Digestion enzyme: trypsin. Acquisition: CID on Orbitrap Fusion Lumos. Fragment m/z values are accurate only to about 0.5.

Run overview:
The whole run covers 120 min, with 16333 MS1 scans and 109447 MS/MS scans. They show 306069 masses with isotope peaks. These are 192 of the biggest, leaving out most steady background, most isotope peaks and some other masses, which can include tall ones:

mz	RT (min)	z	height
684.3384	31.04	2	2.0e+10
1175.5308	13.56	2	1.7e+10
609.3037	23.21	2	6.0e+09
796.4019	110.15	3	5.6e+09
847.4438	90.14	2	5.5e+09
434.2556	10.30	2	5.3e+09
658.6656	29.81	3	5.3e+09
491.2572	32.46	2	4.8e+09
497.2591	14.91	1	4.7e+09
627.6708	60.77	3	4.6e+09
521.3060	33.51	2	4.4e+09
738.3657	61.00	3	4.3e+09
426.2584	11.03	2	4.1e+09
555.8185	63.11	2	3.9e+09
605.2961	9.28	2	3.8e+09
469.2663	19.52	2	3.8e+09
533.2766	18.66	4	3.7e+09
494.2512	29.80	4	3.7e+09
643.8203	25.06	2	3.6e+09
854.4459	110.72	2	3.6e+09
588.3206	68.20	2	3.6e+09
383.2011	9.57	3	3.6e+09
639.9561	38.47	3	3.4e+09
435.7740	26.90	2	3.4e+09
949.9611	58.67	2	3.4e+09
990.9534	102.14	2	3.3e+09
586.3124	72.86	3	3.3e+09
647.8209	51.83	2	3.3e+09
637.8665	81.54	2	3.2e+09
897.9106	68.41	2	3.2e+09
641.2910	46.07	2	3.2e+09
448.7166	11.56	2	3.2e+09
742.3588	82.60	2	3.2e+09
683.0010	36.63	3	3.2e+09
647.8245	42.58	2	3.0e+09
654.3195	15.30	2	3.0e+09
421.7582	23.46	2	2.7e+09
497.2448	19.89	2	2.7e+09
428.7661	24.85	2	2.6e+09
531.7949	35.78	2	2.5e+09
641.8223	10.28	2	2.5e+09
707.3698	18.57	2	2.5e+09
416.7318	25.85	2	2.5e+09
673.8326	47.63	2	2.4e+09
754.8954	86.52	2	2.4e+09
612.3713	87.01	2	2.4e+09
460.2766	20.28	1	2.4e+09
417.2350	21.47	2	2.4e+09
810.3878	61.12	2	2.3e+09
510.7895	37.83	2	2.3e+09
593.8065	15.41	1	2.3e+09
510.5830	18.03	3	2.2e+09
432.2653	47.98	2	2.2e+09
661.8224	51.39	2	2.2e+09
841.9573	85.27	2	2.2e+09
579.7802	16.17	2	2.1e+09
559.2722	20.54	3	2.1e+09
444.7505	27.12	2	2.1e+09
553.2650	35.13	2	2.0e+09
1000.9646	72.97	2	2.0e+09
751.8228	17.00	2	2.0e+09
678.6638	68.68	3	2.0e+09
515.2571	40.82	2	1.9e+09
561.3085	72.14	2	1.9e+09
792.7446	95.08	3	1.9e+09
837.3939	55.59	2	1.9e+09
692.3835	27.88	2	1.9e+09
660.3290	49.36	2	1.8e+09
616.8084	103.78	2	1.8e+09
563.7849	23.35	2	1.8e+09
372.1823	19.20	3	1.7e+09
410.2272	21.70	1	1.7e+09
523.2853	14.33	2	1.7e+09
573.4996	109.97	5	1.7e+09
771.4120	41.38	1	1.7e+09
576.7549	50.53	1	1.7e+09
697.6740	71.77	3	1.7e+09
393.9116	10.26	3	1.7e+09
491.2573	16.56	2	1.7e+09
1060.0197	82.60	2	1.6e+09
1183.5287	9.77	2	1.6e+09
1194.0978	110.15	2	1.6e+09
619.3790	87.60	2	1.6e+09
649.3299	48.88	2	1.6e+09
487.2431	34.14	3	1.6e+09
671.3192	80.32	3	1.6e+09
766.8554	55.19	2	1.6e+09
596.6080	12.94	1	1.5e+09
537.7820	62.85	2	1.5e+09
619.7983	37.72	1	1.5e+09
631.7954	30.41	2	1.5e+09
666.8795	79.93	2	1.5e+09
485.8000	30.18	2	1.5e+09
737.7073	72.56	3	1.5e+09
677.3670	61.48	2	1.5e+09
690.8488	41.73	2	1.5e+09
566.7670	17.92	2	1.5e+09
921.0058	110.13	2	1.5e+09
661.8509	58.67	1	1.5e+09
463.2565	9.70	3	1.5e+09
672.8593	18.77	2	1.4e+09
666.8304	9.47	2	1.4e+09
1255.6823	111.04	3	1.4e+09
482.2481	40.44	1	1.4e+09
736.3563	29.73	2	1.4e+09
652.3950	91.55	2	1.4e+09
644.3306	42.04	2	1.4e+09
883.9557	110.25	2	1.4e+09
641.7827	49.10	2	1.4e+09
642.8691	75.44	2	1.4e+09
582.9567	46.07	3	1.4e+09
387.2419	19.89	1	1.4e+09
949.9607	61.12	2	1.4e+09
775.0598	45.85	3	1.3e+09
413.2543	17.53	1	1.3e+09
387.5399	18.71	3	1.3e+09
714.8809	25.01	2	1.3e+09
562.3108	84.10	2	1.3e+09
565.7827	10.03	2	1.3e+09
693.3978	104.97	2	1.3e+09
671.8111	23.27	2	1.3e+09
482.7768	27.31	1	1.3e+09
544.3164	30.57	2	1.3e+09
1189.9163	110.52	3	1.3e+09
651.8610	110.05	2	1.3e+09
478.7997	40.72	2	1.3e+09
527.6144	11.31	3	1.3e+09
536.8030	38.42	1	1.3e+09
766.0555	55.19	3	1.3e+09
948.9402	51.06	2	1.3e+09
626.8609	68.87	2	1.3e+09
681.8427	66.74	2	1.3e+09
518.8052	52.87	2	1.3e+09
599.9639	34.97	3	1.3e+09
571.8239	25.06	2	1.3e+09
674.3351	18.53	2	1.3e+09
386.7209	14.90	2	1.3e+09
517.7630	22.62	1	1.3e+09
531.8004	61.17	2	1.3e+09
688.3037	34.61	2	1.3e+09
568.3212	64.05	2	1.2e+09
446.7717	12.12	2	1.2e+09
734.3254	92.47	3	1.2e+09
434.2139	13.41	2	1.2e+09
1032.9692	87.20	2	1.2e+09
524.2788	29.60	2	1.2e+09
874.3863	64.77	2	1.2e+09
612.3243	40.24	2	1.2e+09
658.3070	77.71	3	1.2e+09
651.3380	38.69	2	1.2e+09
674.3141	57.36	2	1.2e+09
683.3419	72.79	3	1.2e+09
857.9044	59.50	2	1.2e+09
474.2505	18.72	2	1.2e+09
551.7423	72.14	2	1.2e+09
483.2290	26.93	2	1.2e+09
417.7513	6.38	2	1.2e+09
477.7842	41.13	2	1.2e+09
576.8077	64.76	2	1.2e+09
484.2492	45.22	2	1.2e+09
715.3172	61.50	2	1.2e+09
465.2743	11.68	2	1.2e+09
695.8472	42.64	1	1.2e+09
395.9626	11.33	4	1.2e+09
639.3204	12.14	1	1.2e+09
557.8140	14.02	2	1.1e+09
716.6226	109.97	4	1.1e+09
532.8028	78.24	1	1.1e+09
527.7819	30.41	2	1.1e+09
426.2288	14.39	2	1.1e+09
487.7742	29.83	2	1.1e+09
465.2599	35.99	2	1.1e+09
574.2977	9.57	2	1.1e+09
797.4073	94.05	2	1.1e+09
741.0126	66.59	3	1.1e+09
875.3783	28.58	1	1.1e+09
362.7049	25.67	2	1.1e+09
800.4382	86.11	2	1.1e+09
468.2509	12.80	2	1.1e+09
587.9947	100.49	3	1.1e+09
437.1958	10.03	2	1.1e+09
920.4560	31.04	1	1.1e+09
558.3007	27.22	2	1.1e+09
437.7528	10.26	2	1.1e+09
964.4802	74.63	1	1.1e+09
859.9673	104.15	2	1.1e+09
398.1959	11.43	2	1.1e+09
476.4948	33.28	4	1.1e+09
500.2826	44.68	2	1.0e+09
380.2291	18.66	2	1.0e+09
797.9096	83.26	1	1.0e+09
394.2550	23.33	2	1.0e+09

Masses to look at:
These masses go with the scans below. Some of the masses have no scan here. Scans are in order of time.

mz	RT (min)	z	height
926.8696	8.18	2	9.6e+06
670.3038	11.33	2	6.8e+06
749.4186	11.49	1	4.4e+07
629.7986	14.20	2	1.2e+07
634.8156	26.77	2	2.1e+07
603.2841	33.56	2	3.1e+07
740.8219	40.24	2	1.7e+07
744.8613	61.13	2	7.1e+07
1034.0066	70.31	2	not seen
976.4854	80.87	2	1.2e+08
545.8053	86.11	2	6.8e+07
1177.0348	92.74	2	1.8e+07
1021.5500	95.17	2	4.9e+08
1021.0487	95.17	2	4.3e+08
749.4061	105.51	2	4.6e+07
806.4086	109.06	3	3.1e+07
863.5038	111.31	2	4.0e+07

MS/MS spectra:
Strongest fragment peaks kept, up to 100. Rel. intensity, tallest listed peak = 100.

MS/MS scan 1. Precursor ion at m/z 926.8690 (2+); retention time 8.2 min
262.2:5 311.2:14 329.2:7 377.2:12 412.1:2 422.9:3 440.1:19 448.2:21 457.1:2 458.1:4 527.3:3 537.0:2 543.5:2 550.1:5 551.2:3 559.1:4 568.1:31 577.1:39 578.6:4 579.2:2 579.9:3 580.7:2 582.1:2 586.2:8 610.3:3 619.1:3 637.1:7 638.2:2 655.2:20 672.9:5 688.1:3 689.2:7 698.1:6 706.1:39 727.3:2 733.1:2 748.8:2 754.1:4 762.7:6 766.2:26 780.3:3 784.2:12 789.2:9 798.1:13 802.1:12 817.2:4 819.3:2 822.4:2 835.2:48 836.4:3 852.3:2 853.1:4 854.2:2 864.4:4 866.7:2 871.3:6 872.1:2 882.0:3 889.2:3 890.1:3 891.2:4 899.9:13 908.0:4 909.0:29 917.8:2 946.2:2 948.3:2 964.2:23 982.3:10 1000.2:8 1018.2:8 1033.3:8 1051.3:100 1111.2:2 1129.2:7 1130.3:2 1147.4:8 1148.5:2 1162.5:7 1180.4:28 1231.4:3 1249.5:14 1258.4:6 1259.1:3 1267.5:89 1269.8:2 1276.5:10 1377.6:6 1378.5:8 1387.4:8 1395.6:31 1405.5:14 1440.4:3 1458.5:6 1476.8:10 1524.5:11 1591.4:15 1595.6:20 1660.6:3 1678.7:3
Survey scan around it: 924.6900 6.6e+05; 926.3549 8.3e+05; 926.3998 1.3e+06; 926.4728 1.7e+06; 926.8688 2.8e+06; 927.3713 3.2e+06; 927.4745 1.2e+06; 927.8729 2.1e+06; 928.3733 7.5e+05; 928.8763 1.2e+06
Rank 1: EQAEQSESEEEEADSR
Probability correct: 99%
Close rivals: none
Annotation: 262.2: y2, 311.2: b3-H2O, 329.2: b3, 377.2: y3, 440.1: b4-H2O, 448.2: y4, 458.1: b4, 568.1: b5-H2O, 577.1: y5, 586.2: b5, 655.2: b6-H2O, 706.1: y6, 762.7: y13^2, 784.2: b7-H2O, 802.1: b7, 817.2: y7-H2O, 835.2: y7, 871.3: b8-H2O, 889.2: b8, 964.2: y8, 1000.2: b9-H2O, 1018.2: b9, 1033.3: y9-H2O, 1051.3: y9, 1129.2: b10-H2O, 1147.4: b10, 1148.5: b10 M+1, 1162.5: y10-H2O, 1180.4: y10, 1249.5: y11-H2O, 1258.4: b11-H2O, 1267.5: y11, 1276.5: b11, 1378.5: y12-NH3, 1387.4: b12-H2O, 1395.6: y12, 1405.5: b12, 1458.5: b13-H2O, 1476.8: b13, 1524.5: y13, 1591.4: b14, 1595.6: y14, 1660.6: b15-H2O, 1678.7: b15

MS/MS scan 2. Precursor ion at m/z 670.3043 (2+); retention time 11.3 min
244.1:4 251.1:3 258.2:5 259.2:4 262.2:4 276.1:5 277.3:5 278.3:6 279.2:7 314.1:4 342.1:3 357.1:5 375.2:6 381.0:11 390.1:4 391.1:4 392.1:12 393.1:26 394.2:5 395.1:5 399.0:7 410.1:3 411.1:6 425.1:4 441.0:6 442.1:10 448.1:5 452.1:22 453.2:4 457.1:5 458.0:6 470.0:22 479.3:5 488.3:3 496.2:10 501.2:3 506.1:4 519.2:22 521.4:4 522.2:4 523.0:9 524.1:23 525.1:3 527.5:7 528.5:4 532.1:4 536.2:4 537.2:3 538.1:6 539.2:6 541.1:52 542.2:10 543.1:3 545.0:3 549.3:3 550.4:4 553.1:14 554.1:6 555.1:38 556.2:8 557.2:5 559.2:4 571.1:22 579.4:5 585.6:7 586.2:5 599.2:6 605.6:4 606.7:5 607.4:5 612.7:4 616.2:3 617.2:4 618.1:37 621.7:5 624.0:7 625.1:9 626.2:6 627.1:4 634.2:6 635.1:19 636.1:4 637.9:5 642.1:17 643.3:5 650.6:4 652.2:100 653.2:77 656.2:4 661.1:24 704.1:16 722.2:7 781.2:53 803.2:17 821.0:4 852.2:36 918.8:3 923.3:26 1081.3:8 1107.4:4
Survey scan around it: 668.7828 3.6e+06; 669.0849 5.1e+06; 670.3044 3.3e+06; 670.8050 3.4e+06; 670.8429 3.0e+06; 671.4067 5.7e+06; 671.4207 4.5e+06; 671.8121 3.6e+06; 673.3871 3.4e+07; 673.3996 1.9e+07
Rank 1: EEGTAAYVEQDK
Probability correct: 98%
Close rivals: none
Annotation: 390.1: y3, 399.0: b4-H2O, 470.0: b5-H2O, 501.2: y4-H2O, 519.2: y4, 541.1: y10^2 or b6-H2O, 618.1: y5, 661.1: parent-H2O^2, 704.1: b7-H2O, 722.2: b7, 781.2: y6, 803.2: b8-H2O, 852.2: y7, 923.3: y8, 1081.3: y10

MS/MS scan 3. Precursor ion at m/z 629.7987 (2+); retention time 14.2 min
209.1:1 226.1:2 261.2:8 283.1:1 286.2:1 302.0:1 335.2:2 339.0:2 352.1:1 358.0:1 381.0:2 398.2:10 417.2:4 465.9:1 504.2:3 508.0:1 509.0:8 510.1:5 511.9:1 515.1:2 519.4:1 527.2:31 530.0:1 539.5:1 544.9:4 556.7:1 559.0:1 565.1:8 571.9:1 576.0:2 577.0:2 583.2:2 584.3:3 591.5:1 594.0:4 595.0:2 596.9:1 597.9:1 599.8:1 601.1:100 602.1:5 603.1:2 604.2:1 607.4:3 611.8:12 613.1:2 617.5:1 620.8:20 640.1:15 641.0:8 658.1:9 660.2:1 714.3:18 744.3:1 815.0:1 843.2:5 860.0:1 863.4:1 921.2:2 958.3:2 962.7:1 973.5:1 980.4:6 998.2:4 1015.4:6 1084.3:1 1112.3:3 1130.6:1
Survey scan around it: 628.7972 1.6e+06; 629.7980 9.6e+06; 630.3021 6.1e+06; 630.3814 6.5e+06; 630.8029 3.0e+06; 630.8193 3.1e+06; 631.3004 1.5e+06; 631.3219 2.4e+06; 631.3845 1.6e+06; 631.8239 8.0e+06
Rank 1: ENGDELPSGVNK
Probability correct: 99%
Close rivals: none
Annotation: 261.2: y2, 417.2: y4, 504.2: y5, 527.2: b5-H2O, 544.9: b5, 565.1: y11^2, 583.2: y6-H2O, 584.3: y6-NH3, 601.1: y6, 602.1: y6 M+1, 620.8: parent-H2O^2, 640.1: b6-H2O, 658.1: b6, 714.3: y7, 843.2: y8, 980.4: b10-H2O, 1015.4: y10

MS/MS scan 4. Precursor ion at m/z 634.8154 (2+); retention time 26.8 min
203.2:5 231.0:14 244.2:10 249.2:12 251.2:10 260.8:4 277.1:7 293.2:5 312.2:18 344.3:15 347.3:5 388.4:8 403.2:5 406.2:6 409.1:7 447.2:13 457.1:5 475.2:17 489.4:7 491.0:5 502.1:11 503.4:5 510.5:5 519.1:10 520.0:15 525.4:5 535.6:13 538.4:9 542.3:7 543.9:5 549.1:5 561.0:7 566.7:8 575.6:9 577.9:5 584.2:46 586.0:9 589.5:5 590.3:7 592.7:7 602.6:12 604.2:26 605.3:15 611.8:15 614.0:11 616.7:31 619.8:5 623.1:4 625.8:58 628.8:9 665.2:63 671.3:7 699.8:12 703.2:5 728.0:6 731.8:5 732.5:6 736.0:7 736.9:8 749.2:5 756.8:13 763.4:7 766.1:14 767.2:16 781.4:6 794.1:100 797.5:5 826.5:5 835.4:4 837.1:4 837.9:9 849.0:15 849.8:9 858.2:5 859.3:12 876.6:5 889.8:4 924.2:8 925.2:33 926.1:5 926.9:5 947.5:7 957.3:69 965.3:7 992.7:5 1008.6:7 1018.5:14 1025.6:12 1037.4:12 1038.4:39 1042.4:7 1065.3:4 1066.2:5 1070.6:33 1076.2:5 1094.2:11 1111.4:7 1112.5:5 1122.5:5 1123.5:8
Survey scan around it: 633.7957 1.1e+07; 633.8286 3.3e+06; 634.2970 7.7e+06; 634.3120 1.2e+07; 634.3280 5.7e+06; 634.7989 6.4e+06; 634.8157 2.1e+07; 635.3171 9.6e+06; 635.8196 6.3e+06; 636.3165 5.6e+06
Rank 1: TPLYEYNNVR
Probability correct: 99%
Close rivals: none
Annotation: 312.2: b3, 447.2: a4, 457.1: b4-H2O, 475.2: b4, 502.1: y4, 535.6: y8^2, 584.2: y9^2, 604.2: b5, 625.8: parent-H2O^2, 665.2: y5, 749.2: b6-H2O, 767.2: b6, 794.1: y6, 957.3: y7, 1070.6: y8

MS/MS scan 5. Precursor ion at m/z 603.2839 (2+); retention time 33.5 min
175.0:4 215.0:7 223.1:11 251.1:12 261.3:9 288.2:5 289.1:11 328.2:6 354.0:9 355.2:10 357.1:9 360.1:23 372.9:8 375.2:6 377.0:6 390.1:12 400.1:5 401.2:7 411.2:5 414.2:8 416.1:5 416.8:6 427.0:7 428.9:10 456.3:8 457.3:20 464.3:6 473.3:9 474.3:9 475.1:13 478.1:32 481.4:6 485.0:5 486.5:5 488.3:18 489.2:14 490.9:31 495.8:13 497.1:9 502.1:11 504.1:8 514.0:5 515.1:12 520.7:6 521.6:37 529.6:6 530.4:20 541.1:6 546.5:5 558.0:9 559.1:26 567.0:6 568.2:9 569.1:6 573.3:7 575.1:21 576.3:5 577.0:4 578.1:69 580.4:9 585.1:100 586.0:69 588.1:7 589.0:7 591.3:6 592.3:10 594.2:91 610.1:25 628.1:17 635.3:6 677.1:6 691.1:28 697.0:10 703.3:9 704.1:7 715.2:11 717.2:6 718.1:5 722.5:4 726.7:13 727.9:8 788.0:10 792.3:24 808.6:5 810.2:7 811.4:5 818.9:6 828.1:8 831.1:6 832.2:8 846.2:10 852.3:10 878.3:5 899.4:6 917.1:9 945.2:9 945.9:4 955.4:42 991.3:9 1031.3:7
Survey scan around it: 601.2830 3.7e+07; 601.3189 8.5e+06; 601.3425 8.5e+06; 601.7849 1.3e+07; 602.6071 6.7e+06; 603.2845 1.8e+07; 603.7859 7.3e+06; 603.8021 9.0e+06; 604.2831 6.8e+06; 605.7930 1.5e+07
Rank 1: SYYTLSMANR
Probability correct: 99%
Close rivals: none
Annotation: 175.0: y1, 223.1: a2, 251.1: b2, 289.1: y2, 360.1: y3, 414.2: b3, 478.1: y8^2, 490.9: y4, 497.1: b4-H2O, 515.1: b4, 578.1: y5, 594.2: parent-H2O^2, 610.1: b5-H2O, 628.1: b5, 691.1: y6, 715.2: b6, 792.3: y7, 846.2: b7, 899.4: b8-H2O, 955.4: y8, 1031.3: b9

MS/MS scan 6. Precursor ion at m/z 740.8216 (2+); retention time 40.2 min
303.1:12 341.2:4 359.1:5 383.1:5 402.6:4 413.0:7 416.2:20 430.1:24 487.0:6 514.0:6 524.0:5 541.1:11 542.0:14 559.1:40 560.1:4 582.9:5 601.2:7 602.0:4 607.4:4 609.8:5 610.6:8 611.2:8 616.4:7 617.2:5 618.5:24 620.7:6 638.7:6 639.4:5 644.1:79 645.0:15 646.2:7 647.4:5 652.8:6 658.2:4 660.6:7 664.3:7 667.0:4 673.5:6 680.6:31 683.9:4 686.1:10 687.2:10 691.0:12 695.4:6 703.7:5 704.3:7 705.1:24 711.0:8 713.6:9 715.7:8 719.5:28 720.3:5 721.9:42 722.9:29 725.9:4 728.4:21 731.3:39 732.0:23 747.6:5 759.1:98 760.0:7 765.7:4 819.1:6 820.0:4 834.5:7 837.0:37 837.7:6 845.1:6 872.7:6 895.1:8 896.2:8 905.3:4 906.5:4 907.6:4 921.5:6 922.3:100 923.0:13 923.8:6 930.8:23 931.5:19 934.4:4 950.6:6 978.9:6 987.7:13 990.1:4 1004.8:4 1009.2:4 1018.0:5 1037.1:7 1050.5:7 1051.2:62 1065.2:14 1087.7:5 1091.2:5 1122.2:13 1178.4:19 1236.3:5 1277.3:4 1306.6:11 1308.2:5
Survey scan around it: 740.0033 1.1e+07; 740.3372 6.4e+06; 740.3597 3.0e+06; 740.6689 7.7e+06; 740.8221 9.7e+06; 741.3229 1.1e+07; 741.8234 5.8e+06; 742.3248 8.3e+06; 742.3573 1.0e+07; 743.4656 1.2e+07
Rank 1: DENAEYDPMLQR
Probability correct: 99%
Close rivals: none
Annotation: 303.1: y2, 359.1: b3, 413.0: b4-NH3, 416.2: y3, 430.1: b4, 541.1: b5-H2O, 542.0: b5-NH3, 559.1: b5, 560.1: b5 M+1, 618.5: y10^2, 644.1: y5, 645.0: y5 M+1, 705.1: b6-NH3, 721.9: b6, 732.0: parent-H2O^2, 759.1: y6, 760.0: y6 M+1, 819.1: b7-H2O, 837.0: b7, 905.3: y7-NH3, 922.3: y7, 1051.2: y8, 1065.2: b9, 1122.2: y9, 1178.4: b10, 1236.3: y10, 1306.6: b11

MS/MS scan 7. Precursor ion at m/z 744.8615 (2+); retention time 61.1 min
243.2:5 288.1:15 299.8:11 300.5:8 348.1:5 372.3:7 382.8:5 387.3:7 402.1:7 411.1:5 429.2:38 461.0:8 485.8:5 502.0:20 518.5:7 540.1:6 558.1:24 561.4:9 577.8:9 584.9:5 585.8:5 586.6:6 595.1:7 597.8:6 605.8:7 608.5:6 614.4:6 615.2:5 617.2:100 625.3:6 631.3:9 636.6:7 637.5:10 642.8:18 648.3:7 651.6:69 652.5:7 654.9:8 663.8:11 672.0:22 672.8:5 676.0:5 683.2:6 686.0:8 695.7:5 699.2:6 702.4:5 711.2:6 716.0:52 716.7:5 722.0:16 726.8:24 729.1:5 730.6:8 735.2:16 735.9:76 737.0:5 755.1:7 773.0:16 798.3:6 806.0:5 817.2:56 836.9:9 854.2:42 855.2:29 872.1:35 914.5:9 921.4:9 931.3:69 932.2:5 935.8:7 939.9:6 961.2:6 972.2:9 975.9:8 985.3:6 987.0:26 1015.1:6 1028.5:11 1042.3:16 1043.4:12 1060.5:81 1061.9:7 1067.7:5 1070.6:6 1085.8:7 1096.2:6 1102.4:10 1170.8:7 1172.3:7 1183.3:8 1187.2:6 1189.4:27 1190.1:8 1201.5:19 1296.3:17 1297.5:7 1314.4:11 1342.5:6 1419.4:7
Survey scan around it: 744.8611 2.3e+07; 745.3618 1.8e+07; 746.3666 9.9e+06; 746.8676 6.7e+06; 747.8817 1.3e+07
Rank 1: ADLEENTVDDVLR
Probability correct: 99%
Close rivals: none
Annotation: 288.1: y2, 299.8: b3, 411.1: b4-H2O, 429.2: b4, 502.0: y4, 540.1: b5-H2O, 558.1: b5, 595.1: y10^2, 617.2: y5, 642.8: y11-H2O^2, 651.6: y11^2, 672.0: b6, 699.2: y6-NH3, 716.0: y6, 735.9: parent-H2O^2, 755.1: b7-H2O, 773.0: b7, 817.2: y7, 854.2: b8-H2O, 872.1: b8, 931.3: y8, 932.2: y8 M+1, 987.0: b9, 1042.3: y9-H2O, 1043.4: y9-H2O M+1, 1060.5: y9, 1102.4: b10, 1172.3: y10-NH3, 1183.3: b11-H2O, 1189.4: y10, 1201.5: b11, 1296.3: b12-H2O, 1314.4: b12

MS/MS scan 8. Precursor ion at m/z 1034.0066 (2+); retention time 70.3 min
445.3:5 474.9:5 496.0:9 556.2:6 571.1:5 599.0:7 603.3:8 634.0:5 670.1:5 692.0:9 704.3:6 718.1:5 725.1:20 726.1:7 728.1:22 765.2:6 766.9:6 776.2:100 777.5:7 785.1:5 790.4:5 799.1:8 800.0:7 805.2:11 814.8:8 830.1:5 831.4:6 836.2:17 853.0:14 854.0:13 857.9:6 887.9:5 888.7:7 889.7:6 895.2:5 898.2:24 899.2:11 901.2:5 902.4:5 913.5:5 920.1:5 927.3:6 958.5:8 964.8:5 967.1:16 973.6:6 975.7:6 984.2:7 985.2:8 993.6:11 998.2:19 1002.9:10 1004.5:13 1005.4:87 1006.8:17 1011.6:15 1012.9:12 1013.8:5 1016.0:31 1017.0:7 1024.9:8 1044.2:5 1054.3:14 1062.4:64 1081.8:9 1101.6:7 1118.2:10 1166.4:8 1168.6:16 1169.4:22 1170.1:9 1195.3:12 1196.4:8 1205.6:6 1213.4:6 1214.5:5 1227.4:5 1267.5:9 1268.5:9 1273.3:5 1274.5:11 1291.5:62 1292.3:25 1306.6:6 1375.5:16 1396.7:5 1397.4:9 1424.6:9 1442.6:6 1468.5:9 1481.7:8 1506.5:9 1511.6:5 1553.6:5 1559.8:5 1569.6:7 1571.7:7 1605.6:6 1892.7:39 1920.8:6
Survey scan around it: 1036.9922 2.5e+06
Rank 1: VREIYDNGDSLIMVATDR
Probability correct: 90%
Close rivals: none
Annotation: 692.0: y6, 776.2: b6, 805.2: y7, 1005.4: y9, 1024.9: parent-H2O^2, 1062.4: b9, 1274.5: y12-NH3, 1291.5: y12, 1292.3: y12 M+1, 1375.5: b12, 1506.5: b13, 1569.6: y14, 1605.6: b14, 1892.7: b17

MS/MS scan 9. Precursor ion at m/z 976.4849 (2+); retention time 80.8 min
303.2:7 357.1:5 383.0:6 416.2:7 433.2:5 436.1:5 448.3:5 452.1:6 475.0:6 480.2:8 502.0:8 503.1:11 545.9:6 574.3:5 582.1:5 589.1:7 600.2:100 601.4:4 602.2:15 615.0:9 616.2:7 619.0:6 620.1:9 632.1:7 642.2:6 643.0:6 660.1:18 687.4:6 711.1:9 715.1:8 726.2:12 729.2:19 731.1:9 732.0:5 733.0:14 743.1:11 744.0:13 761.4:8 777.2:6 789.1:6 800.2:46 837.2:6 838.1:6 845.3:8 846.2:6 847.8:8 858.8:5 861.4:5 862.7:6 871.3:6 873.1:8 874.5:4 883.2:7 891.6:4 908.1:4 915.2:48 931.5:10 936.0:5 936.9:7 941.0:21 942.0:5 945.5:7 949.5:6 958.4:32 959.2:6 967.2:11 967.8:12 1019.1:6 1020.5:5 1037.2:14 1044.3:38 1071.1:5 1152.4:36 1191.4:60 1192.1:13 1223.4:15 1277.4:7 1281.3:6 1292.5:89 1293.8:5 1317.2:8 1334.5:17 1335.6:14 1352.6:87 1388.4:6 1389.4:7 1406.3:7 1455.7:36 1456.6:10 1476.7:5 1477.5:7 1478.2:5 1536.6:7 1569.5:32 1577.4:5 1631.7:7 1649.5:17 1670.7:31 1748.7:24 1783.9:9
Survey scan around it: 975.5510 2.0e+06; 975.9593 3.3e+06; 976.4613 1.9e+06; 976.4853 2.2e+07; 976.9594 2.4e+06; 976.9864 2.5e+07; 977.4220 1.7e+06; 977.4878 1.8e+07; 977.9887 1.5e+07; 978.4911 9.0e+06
Rank 1: APLTNYTFEDAEPSIVGK
Probability correct: 99%
Close rivals: none
Annotation: 303.2: y3, 383.0: b4, 416.2: y4, 480.2: b5-NH3, 503.1: y5, 582.1: y6-H2O, 600.2: y6, 632.1: a6, 642.2: b6-H2O, 643.0: b6-NH3, 660.1: b6, 729.2: y7, 733.0: a7, 743.1: b7-H2O, 744.0: b7-NH3, 761.4: b7, 800.2: y8, 908.1: b8, 915.2: y9, 941.0: y17^2, 967.2: parent-H2O^2, 1037.2: b9, 1044.3: y10, 1152.4: b10, 1191.4: y11, 1223.4: b11, 1292.5: y12, 1334.5: b12-H2O, 1335.6: b12-H2O M+1, 1352.6: b12, 1455.7: y13, 1456.6: y13 M+1, 1536.6: b14, 1569.5: y14, 1631.7: b15-H2O, 1649.5: b15, 1670.7: y15, 1748.7: b16, 1783.9: y16

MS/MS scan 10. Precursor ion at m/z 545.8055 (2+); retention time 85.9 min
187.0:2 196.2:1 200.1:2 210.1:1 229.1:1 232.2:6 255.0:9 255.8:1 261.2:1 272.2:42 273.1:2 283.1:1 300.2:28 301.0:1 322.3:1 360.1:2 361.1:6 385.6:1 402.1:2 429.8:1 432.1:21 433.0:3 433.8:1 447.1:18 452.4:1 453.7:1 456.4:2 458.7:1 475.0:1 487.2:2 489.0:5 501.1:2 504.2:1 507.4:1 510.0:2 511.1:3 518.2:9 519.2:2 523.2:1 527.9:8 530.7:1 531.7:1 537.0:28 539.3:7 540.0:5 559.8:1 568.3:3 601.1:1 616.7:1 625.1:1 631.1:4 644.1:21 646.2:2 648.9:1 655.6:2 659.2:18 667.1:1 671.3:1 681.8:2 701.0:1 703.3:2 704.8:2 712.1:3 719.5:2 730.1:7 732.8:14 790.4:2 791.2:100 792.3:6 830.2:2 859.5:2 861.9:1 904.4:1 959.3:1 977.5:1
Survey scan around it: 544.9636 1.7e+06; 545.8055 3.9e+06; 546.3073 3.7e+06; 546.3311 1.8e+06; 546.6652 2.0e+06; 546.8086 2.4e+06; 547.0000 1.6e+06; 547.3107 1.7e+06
Rank 1: WIFVLAEGR
Probability correct: 99%
Close rivals: none
Annotation: 232.2: y2, 272.2: a2, 300.2: b2, 361.1: y3, 432.1: y4, 433.0: y4 M+1, 447.1: b3, 518.2: a4, 537.0: parent-H2O^2, 644.1: y6, 659.2: b5, 730.1: b6, 791.2: y7, 792.3: y7 M+1

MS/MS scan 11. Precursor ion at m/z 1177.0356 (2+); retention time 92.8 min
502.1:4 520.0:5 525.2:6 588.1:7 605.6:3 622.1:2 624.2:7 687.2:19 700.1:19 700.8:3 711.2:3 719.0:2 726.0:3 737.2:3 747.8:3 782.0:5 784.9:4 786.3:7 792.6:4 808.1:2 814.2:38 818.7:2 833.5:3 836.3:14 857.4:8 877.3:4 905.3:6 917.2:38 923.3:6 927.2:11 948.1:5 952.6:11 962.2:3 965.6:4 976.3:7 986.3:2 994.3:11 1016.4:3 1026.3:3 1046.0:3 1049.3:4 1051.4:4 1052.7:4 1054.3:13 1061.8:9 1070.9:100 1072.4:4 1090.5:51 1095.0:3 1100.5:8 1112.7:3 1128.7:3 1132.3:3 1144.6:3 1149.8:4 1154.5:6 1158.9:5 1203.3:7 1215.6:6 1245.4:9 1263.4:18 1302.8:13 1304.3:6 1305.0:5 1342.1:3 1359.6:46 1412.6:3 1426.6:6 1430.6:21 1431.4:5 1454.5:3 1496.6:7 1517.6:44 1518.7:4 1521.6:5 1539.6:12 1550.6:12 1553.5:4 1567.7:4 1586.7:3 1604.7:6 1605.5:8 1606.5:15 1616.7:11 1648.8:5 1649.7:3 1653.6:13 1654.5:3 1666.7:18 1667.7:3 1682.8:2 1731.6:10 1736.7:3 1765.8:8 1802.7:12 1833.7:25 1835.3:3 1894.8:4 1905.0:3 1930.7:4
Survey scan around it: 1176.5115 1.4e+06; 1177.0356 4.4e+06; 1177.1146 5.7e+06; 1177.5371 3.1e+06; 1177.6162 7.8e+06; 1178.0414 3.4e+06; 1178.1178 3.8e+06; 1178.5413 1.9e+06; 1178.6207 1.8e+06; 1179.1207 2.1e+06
Rank 1: ATEFAPGEDMTIYINPSDEPR
Probability correct: 99%
Close rivals: none
Annotation: 502.1: b5-H2O, 520.0: b5, 700.1: y6, 814.2: y7, 917.2: y16^2, 927.2: y8, 952.6: y17^2, 1049.3: b10, 1072.4: y9-H2O, 1090.5: y9, 1132.3: b11-H2O, 1203.3: y10, 1245.4: b12-H2O, 1263.4: b12, 1426.6: b13, 1521.6: b14-H2O, 1539.6: b14, 1550.6: y13, 1653.6: b15, 1654.5: b15 M+1, 1736.7: y15, 1833.7: y16

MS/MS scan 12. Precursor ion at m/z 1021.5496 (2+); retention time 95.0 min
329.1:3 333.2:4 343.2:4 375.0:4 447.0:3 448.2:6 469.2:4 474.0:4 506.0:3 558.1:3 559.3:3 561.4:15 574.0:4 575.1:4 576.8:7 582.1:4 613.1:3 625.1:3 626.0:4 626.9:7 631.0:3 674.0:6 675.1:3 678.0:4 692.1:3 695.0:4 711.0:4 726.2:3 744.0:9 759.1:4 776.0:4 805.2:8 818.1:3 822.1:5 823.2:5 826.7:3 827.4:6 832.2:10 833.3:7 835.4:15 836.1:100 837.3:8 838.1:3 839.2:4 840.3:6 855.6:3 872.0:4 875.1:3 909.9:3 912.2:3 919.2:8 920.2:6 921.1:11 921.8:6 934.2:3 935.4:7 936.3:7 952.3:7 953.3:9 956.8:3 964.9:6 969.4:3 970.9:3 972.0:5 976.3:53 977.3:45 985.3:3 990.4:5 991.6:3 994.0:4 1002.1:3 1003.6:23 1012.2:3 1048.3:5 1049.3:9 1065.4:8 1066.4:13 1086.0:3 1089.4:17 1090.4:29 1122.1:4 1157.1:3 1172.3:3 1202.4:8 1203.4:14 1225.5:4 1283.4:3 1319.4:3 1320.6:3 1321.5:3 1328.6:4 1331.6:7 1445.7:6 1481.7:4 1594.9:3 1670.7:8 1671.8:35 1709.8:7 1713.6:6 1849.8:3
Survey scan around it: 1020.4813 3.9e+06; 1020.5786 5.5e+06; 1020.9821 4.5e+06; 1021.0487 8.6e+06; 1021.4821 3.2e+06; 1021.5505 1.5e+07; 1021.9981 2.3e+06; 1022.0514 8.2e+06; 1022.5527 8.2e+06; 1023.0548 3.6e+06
Rank 1: ISGLPENQ(+0.98)IIGSGTILDSAR
Probability correct: 70%
Close rivals: ISGLPEN(+0.98)QIIGSGTILDSAR (confidence 20%)
Annotation, assuming the first: 333.2: y3, 343.2: a4, 448.2: y4, 561.4: y5, 823.2: b8-NH3, 832.2: y8, 836.1: y16^2, 840.3: b8, 919.2: y9, 921.1: y18^2, 935.4: b9-H2O, 936.3: b9-NH3, 953.3: b9, 976.3: y10, 1049.3: b10-NH3, 1066.4: b10, 1089.4: y11, 1202.4: y12, 1331.6: y13, 1445.7: y14, 1481.7: b15, 1594.9: b16, 1671.8: y16, 1709.8: b17, 1849.8: b19-H2O

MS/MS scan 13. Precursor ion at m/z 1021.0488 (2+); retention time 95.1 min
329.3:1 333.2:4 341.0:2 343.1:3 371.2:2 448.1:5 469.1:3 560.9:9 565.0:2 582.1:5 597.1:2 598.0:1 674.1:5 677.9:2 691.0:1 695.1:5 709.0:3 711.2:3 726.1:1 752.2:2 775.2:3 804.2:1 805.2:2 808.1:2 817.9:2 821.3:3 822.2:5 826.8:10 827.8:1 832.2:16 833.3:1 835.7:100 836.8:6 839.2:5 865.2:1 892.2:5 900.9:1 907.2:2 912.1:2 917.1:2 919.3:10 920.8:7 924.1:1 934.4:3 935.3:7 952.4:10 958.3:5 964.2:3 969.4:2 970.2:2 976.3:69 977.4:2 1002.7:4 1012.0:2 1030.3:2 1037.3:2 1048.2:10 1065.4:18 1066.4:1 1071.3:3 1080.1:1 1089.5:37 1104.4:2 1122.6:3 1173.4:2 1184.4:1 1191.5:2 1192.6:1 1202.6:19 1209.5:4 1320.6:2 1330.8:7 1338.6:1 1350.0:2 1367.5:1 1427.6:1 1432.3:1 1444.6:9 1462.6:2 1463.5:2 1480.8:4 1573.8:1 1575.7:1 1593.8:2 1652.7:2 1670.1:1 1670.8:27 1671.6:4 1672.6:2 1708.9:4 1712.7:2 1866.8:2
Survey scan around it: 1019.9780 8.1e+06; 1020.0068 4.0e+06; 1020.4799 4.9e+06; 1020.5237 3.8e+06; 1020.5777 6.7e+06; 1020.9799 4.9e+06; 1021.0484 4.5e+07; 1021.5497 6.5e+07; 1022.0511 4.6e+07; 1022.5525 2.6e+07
Rank 1: ISGLPENQIIGSGTILDSAR
Probability correct: 99%
Close rivals: none
Annotation: 333.2: y3, 343.1: a4, 448.1: y4, 560.9: y5, 597.1: b6, 598.0: b6 M+1, 674.1: y6, 711.2: b7, 775.2: y7, 821.3: b8-H2O, 822.2: b8-NH3, 826.8: y16-H2O^2, 832.2: y8, 833.3: y8 M+1, 835.7: y16^2, 839.2: b8, 919.3: y9, 920.8: y18^2, 934.4: b9-H2O, 935.3: b9-NH3, 952.4: b9, 958.3: y10-H2O, 976.3: y10, 977.4: y10 M+1, 1048.2: b10-NH3, 1065.4: b10, 1066.4: b10 M+1, 1071.3: y11-H2O, 1089.5: y11, 1122.6: b11, 1191.5: b12-H2O, 1202.6: y12, 1209.5: b12, 1444.6: y14, 1462.6: b15-H2O, 1463.5: b15-H2O M+1, 1480.8: b15, 1593.8: b16, 1670.8: y16, 1708.9: b17

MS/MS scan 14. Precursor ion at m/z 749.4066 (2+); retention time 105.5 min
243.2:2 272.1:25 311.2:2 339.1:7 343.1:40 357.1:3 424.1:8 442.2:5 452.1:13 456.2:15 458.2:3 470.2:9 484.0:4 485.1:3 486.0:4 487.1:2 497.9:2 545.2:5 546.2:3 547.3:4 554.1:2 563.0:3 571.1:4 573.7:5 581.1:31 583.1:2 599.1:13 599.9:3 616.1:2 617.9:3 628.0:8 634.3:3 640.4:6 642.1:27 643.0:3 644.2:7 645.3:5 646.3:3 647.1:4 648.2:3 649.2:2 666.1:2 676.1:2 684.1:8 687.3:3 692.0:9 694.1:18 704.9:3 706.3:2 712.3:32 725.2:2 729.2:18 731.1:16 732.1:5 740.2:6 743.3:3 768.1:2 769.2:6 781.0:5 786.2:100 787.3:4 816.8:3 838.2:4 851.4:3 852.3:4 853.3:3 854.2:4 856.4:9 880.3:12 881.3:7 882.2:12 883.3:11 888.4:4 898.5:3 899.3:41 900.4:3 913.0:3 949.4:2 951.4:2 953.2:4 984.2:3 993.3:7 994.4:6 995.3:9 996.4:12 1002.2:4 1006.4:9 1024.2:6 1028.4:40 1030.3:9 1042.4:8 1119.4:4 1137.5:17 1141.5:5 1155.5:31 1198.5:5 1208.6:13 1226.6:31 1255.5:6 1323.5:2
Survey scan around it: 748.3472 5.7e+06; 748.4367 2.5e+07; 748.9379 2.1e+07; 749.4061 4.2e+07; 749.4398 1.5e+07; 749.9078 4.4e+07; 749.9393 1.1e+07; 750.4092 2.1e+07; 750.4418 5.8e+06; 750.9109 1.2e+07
Rank 1: ELGGLEIGSWIAPR
Probability correct: 99%
Close rivals: none
Annotation: 243.2: b2, 272.1: y2 or a3, 339.1: b4-H2O, 343.1: y3, 357.1: b4, 442.2: a5, 452.1: b5-H2O, 456.2: y4, 470.2: b5, 581.1: b6-H2O, 599.1: b6, 642.1: y5, 643.0: y5 M+1, 694.1: b7-H2O, 712.3: b7, 729.2: y6, 786.2: y7, 787.3: y7 M+1, 856.4: b9, 882.2: y8-NH3, 899.3: y8, 900.4: y8 M+1, 1028.4: y9, 1042.4: b10, 1137.5: b11-H2O, 1141.5: y10, 1155.5: b11, 1208.6: b12-H2O, 1226.6: b12, 1255.5: y12, 1323.5: b13

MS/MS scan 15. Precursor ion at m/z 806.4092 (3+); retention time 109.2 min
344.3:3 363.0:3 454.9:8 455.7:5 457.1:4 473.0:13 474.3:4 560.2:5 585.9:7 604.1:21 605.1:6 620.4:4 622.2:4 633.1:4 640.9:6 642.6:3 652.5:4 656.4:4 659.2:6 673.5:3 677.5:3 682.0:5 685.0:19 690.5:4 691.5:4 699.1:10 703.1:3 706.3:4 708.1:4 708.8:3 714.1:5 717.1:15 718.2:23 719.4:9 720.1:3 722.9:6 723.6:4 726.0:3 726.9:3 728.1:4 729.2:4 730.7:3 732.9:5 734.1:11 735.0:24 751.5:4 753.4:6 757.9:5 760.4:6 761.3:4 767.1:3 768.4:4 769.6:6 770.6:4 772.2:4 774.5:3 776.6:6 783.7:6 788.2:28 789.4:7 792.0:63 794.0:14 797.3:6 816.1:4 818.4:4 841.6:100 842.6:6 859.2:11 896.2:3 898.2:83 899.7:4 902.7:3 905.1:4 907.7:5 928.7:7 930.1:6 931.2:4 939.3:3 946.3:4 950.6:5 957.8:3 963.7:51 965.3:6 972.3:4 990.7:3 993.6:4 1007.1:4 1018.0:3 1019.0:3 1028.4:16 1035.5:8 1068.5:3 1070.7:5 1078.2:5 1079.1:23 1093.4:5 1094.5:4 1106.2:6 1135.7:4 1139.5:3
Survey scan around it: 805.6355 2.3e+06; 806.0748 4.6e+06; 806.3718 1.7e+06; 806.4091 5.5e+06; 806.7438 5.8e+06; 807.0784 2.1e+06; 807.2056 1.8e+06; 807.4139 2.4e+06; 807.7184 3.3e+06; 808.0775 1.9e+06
Rank 1: EMTEMLVDVPVEIDQDVAVRK selected as M+1
Probability correct: 99%
Close rivals: none
Annotation: 604.1: b5-H2O, 605.1: b5-H2O M+1, 622.2: b5, 685.0: y12^2, 792.0: y14^2, 841.6: y15^2, 898.2: y16^2, 963.7: y17^2, 1028.4: y18^2

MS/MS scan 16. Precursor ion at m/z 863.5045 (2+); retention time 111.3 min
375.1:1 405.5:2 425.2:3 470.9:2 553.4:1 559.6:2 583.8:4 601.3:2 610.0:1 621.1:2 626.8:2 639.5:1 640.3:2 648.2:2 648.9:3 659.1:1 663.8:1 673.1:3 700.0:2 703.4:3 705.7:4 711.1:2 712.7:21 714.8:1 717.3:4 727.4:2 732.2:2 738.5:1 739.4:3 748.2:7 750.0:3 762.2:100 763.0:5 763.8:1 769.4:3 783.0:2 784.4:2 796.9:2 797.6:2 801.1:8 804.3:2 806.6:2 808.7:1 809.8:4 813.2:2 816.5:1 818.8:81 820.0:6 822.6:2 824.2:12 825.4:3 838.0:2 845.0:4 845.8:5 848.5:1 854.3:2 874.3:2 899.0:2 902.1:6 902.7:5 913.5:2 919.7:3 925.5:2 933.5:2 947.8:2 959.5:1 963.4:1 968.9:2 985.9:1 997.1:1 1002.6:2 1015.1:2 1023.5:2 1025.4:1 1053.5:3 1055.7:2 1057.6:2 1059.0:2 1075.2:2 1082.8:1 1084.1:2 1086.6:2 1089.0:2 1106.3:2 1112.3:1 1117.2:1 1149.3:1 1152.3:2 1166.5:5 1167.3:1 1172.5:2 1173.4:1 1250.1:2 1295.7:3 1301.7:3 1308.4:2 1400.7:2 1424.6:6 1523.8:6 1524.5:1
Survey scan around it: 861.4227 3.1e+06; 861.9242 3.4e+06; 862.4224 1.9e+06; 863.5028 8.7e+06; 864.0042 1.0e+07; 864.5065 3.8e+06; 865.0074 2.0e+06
Rank 1: LLVVQSALTQIEEVLA
Probability correct: 90%
Close rivals: none
Annotation: 425.2: b4, 673.1: y6, 711.1: b7, 712.7: b13^2, 801.1: y7, 824.2: b8, 825.4: b8 M+1, 1053.5: b10, 1166.5: b11, 1167.3: b11 M+1, 1295.7: b12, 1400.7: y13, 1424.6: b13, 1523.8: b14

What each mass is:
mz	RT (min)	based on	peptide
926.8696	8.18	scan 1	EQAEQSESEEEEADSR
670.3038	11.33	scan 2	EEGTAAYVEQDK
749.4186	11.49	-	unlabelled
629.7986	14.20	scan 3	ENGDELPSGVNK
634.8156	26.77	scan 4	TPLYEYNNVR
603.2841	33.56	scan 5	SYYTLSMANR
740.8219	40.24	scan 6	DENAEYDPMLQR
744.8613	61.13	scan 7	ADLEENTVDDVLR
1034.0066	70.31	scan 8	VREIYDNGDSLIMVATDR
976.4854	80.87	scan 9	APLTNYTFEDAEPSIVGK
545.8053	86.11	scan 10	WIFVLAEGR
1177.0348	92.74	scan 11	ATEFAPGEDMTIYINPSDEPR
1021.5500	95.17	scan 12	ISGLPENQ(+0.98)IIGSGTILDSAR (uncertain)
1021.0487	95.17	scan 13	ISGLPENQIIGSGTILDSAR
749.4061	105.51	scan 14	ELGGLEIGSWIAPR
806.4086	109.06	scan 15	EMTEMLVDVPVEIDQDVAVRK selected as M+1
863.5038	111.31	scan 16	LLVVQSALTQIEEVLA